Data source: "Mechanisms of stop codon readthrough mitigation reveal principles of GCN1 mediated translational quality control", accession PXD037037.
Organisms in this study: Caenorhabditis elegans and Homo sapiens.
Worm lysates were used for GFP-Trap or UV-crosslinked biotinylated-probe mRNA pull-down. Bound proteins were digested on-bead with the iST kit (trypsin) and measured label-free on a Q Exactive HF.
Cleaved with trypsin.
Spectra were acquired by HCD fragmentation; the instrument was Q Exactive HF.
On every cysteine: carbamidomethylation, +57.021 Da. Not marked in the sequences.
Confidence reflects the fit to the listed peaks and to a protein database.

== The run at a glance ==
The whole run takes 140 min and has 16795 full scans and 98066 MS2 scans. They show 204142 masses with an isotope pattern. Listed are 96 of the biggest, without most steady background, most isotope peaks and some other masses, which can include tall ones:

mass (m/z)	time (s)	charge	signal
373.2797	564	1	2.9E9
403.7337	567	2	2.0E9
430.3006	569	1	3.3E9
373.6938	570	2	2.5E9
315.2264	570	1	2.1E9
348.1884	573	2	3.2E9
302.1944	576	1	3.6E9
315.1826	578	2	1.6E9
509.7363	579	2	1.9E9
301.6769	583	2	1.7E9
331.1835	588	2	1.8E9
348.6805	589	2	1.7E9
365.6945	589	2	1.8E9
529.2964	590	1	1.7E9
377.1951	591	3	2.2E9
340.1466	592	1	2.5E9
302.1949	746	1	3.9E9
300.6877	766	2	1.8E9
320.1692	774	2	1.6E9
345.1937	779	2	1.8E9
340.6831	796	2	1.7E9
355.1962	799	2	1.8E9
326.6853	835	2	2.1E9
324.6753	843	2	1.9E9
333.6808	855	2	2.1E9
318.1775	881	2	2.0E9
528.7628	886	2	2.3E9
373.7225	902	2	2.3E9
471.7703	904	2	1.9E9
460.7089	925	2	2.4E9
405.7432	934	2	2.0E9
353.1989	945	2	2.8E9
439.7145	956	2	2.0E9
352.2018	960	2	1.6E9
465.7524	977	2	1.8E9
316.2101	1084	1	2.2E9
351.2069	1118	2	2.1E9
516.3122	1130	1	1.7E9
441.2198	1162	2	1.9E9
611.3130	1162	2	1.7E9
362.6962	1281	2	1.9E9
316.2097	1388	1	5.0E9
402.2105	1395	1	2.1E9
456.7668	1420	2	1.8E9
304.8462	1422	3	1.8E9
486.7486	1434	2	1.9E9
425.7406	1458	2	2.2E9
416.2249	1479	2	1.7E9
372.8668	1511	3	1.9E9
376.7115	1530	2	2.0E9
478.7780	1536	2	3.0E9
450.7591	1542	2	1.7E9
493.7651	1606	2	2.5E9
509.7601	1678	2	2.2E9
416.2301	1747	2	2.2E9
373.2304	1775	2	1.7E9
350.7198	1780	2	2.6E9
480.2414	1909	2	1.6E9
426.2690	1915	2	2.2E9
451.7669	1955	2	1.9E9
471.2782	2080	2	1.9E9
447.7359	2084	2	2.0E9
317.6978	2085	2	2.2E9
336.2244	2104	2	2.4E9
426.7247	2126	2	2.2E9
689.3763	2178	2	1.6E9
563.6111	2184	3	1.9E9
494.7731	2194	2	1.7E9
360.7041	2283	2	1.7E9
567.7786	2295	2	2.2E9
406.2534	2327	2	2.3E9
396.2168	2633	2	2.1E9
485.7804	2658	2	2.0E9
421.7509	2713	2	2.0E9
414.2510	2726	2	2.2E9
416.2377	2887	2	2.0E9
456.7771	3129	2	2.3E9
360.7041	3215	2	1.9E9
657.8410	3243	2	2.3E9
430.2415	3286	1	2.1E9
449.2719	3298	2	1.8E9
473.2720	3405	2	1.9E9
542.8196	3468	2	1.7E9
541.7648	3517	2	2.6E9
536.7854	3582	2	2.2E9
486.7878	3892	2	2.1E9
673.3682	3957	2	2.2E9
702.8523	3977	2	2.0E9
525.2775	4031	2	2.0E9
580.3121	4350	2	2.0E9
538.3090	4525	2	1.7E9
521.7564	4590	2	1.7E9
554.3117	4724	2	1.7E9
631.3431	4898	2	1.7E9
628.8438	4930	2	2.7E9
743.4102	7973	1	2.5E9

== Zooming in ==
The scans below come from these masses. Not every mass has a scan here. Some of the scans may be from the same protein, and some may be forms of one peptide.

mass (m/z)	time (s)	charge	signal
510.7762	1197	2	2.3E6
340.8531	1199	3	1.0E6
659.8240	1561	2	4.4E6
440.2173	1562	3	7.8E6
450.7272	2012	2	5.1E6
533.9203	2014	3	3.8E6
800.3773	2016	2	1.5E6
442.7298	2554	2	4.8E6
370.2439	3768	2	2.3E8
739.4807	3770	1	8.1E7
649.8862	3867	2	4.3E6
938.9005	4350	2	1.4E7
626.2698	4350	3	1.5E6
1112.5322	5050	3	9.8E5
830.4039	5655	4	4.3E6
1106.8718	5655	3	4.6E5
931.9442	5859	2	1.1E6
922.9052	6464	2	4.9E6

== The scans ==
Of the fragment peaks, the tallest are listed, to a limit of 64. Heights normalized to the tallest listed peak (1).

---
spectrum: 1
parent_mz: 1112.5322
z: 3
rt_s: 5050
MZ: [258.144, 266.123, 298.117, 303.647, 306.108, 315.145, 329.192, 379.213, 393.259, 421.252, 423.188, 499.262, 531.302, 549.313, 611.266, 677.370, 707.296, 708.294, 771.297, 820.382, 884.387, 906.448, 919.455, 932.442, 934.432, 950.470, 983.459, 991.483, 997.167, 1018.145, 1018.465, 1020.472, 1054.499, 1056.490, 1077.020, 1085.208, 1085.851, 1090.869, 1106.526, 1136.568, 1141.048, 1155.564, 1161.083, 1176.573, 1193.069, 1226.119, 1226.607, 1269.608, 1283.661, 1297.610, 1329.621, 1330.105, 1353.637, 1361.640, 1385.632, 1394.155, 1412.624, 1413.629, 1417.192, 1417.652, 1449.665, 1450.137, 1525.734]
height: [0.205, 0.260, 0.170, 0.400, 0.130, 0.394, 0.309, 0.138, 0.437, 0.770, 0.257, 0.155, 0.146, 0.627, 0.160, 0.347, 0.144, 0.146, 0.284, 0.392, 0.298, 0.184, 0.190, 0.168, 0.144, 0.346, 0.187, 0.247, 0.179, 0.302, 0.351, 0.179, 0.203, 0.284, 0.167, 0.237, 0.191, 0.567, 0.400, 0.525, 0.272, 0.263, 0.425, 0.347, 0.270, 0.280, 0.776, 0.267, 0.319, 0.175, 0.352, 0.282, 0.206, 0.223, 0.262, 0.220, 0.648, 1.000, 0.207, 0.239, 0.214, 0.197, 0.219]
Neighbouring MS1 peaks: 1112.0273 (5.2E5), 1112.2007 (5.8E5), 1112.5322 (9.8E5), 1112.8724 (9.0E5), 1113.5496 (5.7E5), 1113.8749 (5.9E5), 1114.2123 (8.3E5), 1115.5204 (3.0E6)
What each peak is: 423.188 is y_3, 611.266 is y_5, 771.297 is y_6, 884.387 is y_7, 983.459 is y_8, 1054.499 is y_9, 1193.069 is y_20++, 1329.621 is y_23++, 421.252 is b_4, 549.313 is b_5, 677.370 is b_6, 950.470 is b_9, 1297.610 is b_12, 1525.734 is b_14, 1077.020 is b_19++, 1141.048 is b_20++, 1176.573 is b_21++, 1226.119 is b_22++, 258.144 is y_2-H2O, 707.296 is y_6-CH4SO, 820.382 is y_7-CH4SO, 919.455 is y_8-CH4SO, 531.302 is b_5-H2O, 932.442 is b_9-H2O, 393.259 is a_4, 1090.869 is prec-CH4SO+++, 1106.526 is prec-NH3+++, 708.294 is y_6-CH4SO isotope
Hits:
1) LGLHQQGSEPSYLDRTEQLQAVLCSTM[Oxidation]EK with an M+1 precursor (90%)
Source protein: WD repeat-containing protein 18 (WDR18, Q9BV38, Homo sapiens)

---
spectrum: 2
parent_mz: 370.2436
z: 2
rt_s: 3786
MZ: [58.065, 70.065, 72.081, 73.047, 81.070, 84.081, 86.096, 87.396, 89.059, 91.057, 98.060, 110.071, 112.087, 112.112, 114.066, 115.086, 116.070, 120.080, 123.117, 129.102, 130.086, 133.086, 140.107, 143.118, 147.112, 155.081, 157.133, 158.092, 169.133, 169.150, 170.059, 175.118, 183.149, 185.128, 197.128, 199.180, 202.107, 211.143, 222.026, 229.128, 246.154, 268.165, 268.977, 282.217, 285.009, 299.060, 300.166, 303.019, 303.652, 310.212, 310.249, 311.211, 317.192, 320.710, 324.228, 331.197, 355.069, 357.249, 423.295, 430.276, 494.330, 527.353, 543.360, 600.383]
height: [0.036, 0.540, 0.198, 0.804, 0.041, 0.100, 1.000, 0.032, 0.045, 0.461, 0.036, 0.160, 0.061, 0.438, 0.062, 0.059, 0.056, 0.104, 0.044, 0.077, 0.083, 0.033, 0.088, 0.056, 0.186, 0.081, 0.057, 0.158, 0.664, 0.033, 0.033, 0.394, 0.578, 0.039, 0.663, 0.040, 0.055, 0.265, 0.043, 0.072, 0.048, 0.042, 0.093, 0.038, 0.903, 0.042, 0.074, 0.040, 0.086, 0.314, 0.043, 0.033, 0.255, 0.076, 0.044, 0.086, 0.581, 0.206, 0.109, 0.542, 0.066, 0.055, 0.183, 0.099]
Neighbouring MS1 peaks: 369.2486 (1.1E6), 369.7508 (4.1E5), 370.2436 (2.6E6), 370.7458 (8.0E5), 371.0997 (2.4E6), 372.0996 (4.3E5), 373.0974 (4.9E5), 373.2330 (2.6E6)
What each peak is: 175.118 is y_1, 246.154 is y_2, 317.192 is y_3, 430.276 is y_4, 543.360 is y_5, 197.128 is b_2, 310.212 is b_3, 423.295 is b_4, 494.330 is b_5, 158.092 is y_1-NH3, 229.128 is y_2-NH3, 300.166 is y_3-NH3, 169.133 is a_2, 282.217 is a_3, 86.096 is imm L/I, 112.087 is imm R-NH3
Hits:
1) LT[Dehydrated]ILAAR (90%)
Source protein: Myosin light chain kinase, smooth muscle (MYLK, Q15746, Homo sapiens)

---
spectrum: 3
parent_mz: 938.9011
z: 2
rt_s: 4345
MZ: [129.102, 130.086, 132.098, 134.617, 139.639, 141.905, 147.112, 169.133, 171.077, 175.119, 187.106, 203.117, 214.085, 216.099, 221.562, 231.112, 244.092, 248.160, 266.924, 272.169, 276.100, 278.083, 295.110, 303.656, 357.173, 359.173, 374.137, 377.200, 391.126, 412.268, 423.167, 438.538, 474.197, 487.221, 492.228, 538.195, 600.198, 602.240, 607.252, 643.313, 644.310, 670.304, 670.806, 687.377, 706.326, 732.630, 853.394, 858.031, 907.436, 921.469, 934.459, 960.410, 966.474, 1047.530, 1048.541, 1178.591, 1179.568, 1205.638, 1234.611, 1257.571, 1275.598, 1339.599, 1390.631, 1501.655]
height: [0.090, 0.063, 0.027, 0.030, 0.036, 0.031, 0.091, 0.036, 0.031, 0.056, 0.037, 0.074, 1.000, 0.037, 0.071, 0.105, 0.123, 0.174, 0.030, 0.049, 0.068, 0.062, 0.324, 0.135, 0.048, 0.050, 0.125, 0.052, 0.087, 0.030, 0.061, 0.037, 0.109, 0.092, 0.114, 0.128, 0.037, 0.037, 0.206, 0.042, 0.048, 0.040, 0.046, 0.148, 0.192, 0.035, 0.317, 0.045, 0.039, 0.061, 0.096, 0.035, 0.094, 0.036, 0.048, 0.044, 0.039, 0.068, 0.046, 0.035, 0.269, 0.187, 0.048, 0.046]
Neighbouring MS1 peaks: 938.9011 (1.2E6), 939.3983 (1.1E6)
What each peak is: 147.112 is y_1, 248.160 is y_2, 377.200 is y_3, 492.228 is y_4, 607.252 is y_5, 706.326 is y_6, 853.394 is y_7, 966.474 is y_8, 1339.599 is y_11, 670.304 is y_11++, 295.110 is b_2, 423.167 is b_3, 538.195 is b_4, 129.102 is y_1-H2O, 130.086 is y_1-NH3, 1275.598 is y_11-CH4SO, 1390.631 is y_12-CH4SO, 231.112 is b_2-CH4SO, 359.173 is b_3-CH4SO, 474.197 is b_4-CH4SO, 960.410 is b_8-CH4SO, 374.137 is internal-PM[Oxidation]E, 391.126 is internal-M[Oxidation]QD, 487.221 is internal-PM[Oxidation]EI, 670.806 is y_11++ isotope
Hits:
1) FM[Oxidation]QDPM[Oxidation]EIFVDDETK (99%)
Source protein: Spliceosome RNA helicase DDX39B (DDX39B, Q13838, Homo sapiens)

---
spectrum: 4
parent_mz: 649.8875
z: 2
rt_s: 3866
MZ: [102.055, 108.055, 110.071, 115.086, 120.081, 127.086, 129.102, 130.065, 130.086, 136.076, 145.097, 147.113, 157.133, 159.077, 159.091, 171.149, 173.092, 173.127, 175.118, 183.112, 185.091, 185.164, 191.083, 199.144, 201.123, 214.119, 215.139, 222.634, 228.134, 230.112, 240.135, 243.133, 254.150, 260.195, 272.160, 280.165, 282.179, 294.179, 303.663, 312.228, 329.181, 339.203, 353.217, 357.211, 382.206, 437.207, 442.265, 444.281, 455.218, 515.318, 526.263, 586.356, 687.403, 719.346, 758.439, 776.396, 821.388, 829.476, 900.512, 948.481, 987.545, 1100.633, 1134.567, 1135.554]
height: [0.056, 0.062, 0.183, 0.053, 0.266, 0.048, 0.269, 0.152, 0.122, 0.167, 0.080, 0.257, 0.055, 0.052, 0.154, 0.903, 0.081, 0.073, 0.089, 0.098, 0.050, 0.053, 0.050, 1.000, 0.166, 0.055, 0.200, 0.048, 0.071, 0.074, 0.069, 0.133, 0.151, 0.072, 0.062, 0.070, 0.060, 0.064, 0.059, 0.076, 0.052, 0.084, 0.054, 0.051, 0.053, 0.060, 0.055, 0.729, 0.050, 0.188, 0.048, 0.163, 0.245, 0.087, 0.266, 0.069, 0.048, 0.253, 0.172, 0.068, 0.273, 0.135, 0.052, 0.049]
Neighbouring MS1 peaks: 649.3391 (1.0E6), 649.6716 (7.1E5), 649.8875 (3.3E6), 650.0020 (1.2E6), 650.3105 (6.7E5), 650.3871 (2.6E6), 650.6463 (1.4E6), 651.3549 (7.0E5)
What each peak is: 147.113 is y_1, 260.195 is y_2, 444.281 is y_4, 515.318 is y_5, 586.356 is y_6, 687.403 is y_7, 758.439 is y_8, 829.476 is y_9, 900.512 is y_10, 987.545 is y_11, 1100.633 is y_12, 199.144 is b_2, 312.228 is b_3, 129.102 is y_1-H2O, 130.086 is y_1-NH3, 171.149 is a_2, 145.097 is internal-AT-CO, 159.077 is internal-SA, 173.092 is internal-AT, 173.127 is internal-LS-CO, 183.112 is internal-LS-H2O, 185.091 is internal-PS, 201.123 is internal-LS, 214.119 is internal-AAA, 230.112 is internal-SAA, 240.135 is internal-AAP, 254.150 is internal-LSA-H2O, 272.160 is internal-LSA
Hits:
1) VVLSAAATAAPSLK (99%)
Source protein: ATP synthase peripheral stalk subunit b, mitochondrial (ATP5PB, P24539, Homo sapiens)

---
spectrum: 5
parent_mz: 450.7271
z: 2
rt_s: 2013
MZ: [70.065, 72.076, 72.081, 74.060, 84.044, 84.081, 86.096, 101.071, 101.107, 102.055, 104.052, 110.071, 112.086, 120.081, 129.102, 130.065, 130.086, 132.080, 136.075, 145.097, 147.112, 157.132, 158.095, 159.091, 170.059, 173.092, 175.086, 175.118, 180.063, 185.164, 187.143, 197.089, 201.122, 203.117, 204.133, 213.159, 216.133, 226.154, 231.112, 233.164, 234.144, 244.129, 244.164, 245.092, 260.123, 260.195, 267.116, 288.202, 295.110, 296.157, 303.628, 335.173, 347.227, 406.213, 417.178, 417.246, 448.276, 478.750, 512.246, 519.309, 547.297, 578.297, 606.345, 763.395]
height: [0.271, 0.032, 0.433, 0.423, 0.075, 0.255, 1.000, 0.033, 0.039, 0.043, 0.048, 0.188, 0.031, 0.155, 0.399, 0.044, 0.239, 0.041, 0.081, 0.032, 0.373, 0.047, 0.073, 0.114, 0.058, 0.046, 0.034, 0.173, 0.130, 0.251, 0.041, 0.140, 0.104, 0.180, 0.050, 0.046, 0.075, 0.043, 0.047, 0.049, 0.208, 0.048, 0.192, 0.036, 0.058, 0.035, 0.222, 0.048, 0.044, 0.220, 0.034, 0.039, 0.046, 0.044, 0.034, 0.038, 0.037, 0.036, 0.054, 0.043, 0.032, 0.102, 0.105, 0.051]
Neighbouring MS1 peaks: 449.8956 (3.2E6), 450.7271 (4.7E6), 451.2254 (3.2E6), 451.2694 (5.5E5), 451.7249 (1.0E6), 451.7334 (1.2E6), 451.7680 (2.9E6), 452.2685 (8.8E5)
What each peak is: 147.112 is y_1, 234.144 is y_2, 347.227 is y_3, 448.276 is y_4, 519.309 is y_5, 606.345 is y_6, 295.110 is b_2, 129.102 is y_1-H2O, 130.086 is y_1-NH3, 216.133 is y_2-H2O, 231.112 is b_2-CH4SO, 267.116 is a_2, 260.123 is internal-SAT, 74.060 is imm T, 84.081 is imm K-NH3, 86.096 is imm L/I, 101.107 is imm K, 104.052 is imm M, 120.081 is imm F
Hits:
1) M[Oxidation]FSATLSK (99%)
Source protein: Spliceosome RNA helicase DDX39B (DDX39B, Q13838, Homo sapiens) (or a close relative)

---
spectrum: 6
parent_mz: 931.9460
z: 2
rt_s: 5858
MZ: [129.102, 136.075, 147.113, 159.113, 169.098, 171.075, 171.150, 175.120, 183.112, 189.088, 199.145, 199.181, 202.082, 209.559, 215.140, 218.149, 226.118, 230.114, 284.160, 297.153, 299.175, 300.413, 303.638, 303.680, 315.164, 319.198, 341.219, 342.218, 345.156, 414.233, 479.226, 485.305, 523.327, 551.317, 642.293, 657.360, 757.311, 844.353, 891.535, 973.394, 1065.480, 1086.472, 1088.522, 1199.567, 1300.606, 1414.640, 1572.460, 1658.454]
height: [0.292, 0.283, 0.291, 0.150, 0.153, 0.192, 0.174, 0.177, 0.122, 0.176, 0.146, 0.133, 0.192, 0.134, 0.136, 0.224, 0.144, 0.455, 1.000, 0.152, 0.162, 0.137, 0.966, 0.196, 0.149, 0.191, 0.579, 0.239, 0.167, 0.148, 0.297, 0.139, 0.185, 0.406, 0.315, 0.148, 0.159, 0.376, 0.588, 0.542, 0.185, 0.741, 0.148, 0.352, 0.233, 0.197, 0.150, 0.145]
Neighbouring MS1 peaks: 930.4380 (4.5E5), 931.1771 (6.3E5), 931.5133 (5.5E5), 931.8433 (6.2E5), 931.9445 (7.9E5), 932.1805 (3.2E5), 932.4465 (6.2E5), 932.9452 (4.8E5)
What each peak is: 147.113 is y_1, 218.149 is y_2, 319.198 is y_3, 479.226 is y_4, 642.293 is y_5, 757.311 is y_6, 844.353 is y_7, 973.394 is y_8, 1086.472 is y_9, 1199.567 is y_10, 1300.606 is y_11, 1414.640 is y_12, 189.088 is b_2, 129.102 is y_1-H2O, 171.075 is b_2-H2O, 284.160 is b_3-H2O, 215.140 is internal-TL, 136.075 is imm Y
Hits:
1) STLFNTLLESDYCTAK (99%)
Source protein: Nitric oxide-associated protein 1 (NOA1, Q8NC60, Homo sapiens)

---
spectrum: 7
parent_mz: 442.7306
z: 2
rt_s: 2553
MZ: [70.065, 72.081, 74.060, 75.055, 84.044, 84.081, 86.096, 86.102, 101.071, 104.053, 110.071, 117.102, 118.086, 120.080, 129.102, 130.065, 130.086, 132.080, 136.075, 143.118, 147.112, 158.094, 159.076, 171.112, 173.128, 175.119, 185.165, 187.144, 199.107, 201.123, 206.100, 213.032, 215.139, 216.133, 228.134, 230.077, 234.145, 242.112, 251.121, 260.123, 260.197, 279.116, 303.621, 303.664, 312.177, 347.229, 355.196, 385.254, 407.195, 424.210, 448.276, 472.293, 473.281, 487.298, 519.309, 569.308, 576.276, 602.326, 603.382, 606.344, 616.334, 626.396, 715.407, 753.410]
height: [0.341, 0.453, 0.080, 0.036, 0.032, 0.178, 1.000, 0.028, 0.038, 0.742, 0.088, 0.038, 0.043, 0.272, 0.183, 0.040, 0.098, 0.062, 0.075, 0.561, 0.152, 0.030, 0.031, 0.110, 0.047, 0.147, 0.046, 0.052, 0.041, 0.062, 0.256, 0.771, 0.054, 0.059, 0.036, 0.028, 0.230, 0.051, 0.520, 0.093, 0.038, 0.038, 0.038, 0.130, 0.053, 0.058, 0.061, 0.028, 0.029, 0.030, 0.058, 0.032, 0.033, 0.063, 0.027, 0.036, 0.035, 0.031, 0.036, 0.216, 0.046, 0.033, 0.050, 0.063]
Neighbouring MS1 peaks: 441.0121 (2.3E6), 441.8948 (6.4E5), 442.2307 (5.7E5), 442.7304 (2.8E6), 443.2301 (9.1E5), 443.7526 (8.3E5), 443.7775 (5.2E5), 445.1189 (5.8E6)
Against scan 5, this peptide measures about 15.99 Da lighter. Shared peaks include scan 5's y_1, y_2, y_3, y_4, y_5 and y_6. Shifted by that mass: scan 5's b_2 to 279.116.
What each peak is: 147.112 is y_1, 234.145 is y_2, 347.229 is y_3, 448.276 is y_4, 519.309 is y_5, 606.344 is y_6, 753.410 is y_7, 279.116 is b_2, 129.102 is y_1-H2O, 130.086 is y_1-NH3, 216.133 is y_2-H2O, 251.121 is a_2, 159.076 is internal-SA, 173.128 is internal-LS-CO, 187.144 is internal-TL-CO, 201.123 is internal-LS, 215.139 is internal-TL, 242.112 is internal-SAT-H2O, 260.123 is internal-SAT, 74.060 is imm T, 84.081 is imm K-NH3, 86.096 is imm L/I, 104.053 is imm M, 120.080 is imm F
Hits:
1) MFSATLSK (99%)
Source protein: Spliceosome RNA helicase DDX39B (DDX39B, Q13838, Homo sapiens) (or a close relative)

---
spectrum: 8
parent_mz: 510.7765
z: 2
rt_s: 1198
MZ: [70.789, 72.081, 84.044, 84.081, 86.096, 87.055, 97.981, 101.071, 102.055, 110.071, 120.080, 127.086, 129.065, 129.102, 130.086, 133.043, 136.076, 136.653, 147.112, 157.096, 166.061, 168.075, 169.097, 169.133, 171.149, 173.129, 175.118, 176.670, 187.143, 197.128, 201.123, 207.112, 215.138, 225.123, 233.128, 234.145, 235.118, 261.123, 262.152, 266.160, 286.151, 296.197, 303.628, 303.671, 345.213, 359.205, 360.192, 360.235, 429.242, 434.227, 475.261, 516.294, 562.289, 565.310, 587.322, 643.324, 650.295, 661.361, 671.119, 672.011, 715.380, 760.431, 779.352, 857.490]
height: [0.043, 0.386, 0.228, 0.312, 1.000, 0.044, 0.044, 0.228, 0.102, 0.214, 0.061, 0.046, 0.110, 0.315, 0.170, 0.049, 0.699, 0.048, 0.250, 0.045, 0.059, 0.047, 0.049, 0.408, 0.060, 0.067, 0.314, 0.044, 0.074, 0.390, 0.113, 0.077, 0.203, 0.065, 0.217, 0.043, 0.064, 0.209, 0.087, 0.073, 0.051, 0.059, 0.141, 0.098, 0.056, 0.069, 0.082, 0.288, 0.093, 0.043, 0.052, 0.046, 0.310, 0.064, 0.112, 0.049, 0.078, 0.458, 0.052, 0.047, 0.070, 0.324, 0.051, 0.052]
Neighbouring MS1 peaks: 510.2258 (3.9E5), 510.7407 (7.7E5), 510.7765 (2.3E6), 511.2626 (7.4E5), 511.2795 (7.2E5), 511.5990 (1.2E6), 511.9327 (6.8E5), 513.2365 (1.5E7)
What each peak is: 175.118 is y_1, 360.235 is y_3, 475.261 is y_4, 562.289 is y_5, 661.361 is y_6, 760.431 is y_7, 857.490 is y_8, 429.242 is y_8++, 261.123 is b_2, 360.192 is b_3, 233.128 is a_2, 296.197 is internal-PVV, 72.081 is imm V, 84.081 is imm K-NH3, 136.076 is imm Y
Hits:
1) YPVVSDGKR (99%)
Source protein: Procollagen-lysine,2-oxoglutarate 5-dioxygenase 1 (PLOD1, Q02809, Homo sapiens)

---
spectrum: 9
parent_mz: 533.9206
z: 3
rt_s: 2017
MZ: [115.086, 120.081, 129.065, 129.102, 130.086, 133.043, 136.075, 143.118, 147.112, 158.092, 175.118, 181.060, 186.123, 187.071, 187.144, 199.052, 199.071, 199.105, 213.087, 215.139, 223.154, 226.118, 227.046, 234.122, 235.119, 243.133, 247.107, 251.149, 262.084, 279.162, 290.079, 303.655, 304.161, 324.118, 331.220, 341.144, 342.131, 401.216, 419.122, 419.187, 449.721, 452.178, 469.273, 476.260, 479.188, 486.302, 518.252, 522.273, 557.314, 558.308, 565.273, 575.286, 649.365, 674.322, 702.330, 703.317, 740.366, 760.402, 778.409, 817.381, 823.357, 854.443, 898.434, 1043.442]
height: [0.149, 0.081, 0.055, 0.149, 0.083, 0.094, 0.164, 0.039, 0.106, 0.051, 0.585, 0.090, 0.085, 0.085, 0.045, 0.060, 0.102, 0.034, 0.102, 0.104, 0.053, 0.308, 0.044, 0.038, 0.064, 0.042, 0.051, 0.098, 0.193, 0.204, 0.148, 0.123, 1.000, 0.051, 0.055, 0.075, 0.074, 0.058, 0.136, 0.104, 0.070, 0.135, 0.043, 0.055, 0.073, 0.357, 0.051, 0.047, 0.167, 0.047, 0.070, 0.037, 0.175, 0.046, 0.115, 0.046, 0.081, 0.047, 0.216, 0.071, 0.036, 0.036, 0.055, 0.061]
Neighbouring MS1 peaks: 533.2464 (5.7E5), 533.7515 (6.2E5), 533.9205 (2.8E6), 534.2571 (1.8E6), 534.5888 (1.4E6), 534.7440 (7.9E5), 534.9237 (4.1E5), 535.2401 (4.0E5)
What each peak is: 175.118 is y_1, 331.220 is y_2, 557.314 is y_4, 279.162 is y_4++, 898.434 is y_7, 449.721 is y_7++, 518.252 is y_8++, 324.118 is b_3, 452.178 is b_4, 702.330 is b_6, 1043.442 is b_9, 158.092 is y_1-NH3, 199.071 is a_2, 674.322 is a_6, 341.144 is internal-DPQ, 342.131 is internal-PED, 476.260 is internal-PQLH, 479.188 is internal-HPED
Hits:
1) [Gln->pyro-Glu]-QDPQLHPEDPERR (99%)
Source protein: Large ribosomal subunit protein bL28m (MRPL28, Q13084, Homo sapiens)

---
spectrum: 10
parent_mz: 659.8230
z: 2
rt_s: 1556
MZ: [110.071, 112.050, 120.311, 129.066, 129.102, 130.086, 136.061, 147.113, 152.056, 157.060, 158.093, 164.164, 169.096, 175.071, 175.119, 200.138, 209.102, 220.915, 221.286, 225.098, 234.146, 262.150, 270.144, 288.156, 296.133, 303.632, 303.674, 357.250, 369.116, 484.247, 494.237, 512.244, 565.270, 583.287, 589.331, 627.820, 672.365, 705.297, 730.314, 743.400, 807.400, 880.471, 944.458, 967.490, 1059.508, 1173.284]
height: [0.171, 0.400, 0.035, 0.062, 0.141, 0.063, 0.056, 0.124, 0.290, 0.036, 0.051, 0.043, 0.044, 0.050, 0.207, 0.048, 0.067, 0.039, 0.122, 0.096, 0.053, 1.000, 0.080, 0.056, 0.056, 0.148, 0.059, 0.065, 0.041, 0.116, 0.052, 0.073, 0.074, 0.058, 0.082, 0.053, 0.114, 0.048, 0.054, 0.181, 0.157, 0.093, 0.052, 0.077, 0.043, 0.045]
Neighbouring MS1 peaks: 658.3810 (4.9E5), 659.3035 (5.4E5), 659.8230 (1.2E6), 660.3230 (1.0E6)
What each peak is: 175.119 is y_1, 262.150 is y_2, 589.331 is y_5, 807.400 is y_7, 944.458 is y_8, 175.071 is b_2, 288.156 is b_3, 512.244 is b_5, 583.287 is b_6, 730.314 is b_7, 158.093 is y_1-NH3, 672.365 is y_6-CH4SO, 743.400 is y_7-CH4SO, 967.490 is y_9-CH4SO, 157.060 is b_2-H2O, 270.144 is b_3-H2O, 494.237 is b_5-H2O, 565.270 is b_6-H2O, 484.247 is a_5, 627.820 is prec-CH4SO++, 209.102 is internal-HA, 225.098 is internal-SH, 296.133 is internal-SHA, 110.071 is imm H
Hits:
1) SSLSHAM[Oxidation]VIDSR (99%)
Source protein: Sorting and assembly machinery component 50 homolog (SAMM50, Q9Y512, Homo sapiens)

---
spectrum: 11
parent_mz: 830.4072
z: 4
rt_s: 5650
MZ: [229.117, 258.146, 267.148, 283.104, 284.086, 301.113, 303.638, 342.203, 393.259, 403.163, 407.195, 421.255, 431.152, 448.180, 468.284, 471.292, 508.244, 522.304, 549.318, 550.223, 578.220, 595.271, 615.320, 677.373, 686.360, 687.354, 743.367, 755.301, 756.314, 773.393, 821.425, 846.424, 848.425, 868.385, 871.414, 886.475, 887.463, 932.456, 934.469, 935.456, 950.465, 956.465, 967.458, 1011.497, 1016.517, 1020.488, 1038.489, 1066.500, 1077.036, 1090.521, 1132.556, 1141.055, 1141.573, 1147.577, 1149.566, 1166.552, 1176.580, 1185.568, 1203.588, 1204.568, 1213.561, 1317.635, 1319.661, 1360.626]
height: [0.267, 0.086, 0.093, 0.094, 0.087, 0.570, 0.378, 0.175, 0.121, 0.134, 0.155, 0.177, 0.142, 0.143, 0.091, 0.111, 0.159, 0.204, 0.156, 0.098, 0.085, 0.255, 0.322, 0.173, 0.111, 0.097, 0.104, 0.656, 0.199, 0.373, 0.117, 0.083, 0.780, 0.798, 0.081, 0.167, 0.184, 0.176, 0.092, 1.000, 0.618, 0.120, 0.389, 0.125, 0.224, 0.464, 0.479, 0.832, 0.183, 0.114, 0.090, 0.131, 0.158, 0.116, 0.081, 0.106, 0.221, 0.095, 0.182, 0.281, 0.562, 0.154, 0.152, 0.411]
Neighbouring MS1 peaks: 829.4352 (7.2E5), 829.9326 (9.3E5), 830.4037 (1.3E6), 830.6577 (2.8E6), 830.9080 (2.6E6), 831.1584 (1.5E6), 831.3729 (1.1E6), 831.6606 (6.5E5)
What each peak is: 407.195 is y_3, 508.244 is y_4, 595.271 is y_5, 755.301 is y_6, 868.385 is y_7, 967.458 is y_8, 1038.489 is y_9, 1166.552 is y_10, 1011.497 is y_17++, 421.255 is b_4, 549.318 is b_5, 677.373 is b_6, 821.425 is b_8, 950.465 is b_9, 956.465 is b_17++, 1020.488 is b_18++, 1077.036 is b_19++, 1141.055 is b_20++, 1176.580 is b_21++, 258.146 is y_2-H2O, 932.456 is b_9-H2O, 1132.556 is b_20-NH3++, 393.259 is a_4
Hits:
1) LGLHQQGSEPSYLDRTEQLQAVLCSTMEK (99%)
Source protein: WD repeat-containing protein 18 (WDR18, Q9BV38, Homo sapiens)
Probable co-eluting peptide: NGEFFMSPNDFVTR/2 at m/z 830.87, with 301.113 is b_3, 448.180 is b_4, 522.304 is y_4, 848.425 is y_7, 935.456 is y_8, 1066.500 is y_9, 1213.561 is y_10, 1360.626 is y_11

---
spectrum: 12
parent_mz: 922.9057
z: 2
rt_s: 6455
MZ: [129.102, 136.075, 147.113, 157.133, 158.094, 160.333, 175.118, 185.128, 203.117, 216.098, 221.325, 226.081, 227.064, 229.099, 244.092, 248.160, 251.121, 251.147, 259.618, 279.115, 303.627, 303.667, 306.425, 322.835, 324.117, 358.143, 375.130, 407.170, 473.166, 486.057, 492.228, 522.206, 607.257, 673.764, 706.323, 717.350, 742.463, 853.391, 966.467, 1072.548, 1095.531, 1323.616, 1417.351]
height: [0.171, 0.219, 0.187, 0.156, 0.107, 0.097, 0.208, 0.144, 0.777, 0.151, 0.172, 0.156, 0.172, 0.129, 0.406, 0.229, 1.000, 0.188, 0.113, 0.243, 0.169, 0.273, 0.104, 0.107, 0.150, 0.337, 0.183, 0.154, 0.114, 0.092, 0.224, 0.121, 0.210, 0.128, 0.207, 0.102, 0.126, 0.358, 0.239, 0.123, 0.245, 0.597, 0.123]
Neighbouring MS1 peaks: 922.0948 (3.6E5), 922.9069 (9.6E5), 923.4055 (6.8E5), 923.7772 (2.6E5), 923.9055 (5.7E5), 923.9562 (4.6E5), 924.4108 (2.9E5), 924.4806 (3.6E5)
Relative to scan 3, the neutral mass is about 31.99 Da lighter. Recurring here: scan 3's y_1, y_2, y_4, y_5, y_6, y_7 and y_8.
What each peak is: 147.113 is y_1, 248.160 is y_2, 492.228 is y_4, 607.257 is y_5, 706.323 is y_6, 853.391 is y_7, 966.467 is y_8, 1095.531 is y_9, 1323.616 is y_11, 279.115 is b_2, 407.170 is b_3, 522.206 is b_4, 129.102 is y_1-H2O, 251.121 is a_2, 216.098 is internal-QD-CO, 229.099 is internal-PM, 244.092 is internal-QD, 358.143 is internal-PME, 375.130 is internal-MQD, 473.166 is internal-DPME
Hits:
1) FMQDPMEIFVDDETK (99%)
Source protein: Spliceosome RNA helicase DDX39B (DDX39B, Q13838, Homo sapiens)

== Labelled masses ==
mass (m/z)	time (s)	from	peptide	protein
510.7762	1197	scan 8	YPVVSDGKR	PLOD1
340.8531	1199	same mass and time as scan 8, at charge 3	YPVVSDGKR	PLOD1
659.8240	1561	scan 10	SSLSHAM[Oxidation]VIDSR	SAMM50
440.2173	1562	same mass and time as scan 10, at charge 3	SSLSHAM[Oxidation]VIDSR	SAMM50
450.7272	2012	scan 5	M[Oxidation]FSATLSK	DDX39B (or a close relative)
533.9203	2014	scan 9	[Gln->pyro-Glu]-QDPQLHPEDPERR	MRPL28
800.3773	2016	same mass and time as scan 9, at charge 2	[Gln->pyro-Glu]-QDPQLHPEDPERR	MRPL28
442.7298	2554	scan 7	MFSATLSK	DDX39B (or a close relative)
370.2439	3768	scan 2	LT[Dehydrated]ILAAR	MYLK
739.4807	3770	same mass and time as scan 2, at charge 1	LT[Dehydrated]ILAAR	MYLK
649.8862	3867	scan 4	VVLSAAATAAPSLK	ATP5PB
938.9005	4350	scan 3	FM[Oxidation]QDPM[Oxidation]EIFVDDETK	DDX39B
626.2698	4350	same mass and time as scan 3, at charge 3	FM[Oxidation]QDPM[Oxidation]EIFVDDETK	DDX39B
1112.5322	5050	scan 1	LGLHQQGSEPSYLDRTEQLQAVLCSTM[Oxidation]EK with an M+1 precursor	WDR18
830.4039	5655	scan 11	LGLHQQGSEPSYLDRTEQLQAVLCSTMEK	WDR18
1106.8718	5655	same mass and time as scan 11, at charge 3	LGLHQQGSEPSYLDRTEQLQAVLCSTMEK	WDR18
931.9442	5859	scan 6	STLFNTLLESDYCTAK	NOA1
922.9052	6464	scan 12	FMQDPMEIFVDDETK	DDX39B

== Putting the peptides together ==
- Scans 3, 5, 7 and 12: 2 peptides of Spliceosome RNA helicase DDX39B (DDX39B, Q13838, Homo sapiens). These scans cover residues 226-233 and 242-256 of its 428 residues. 1 of the peptides could also come from a close relative.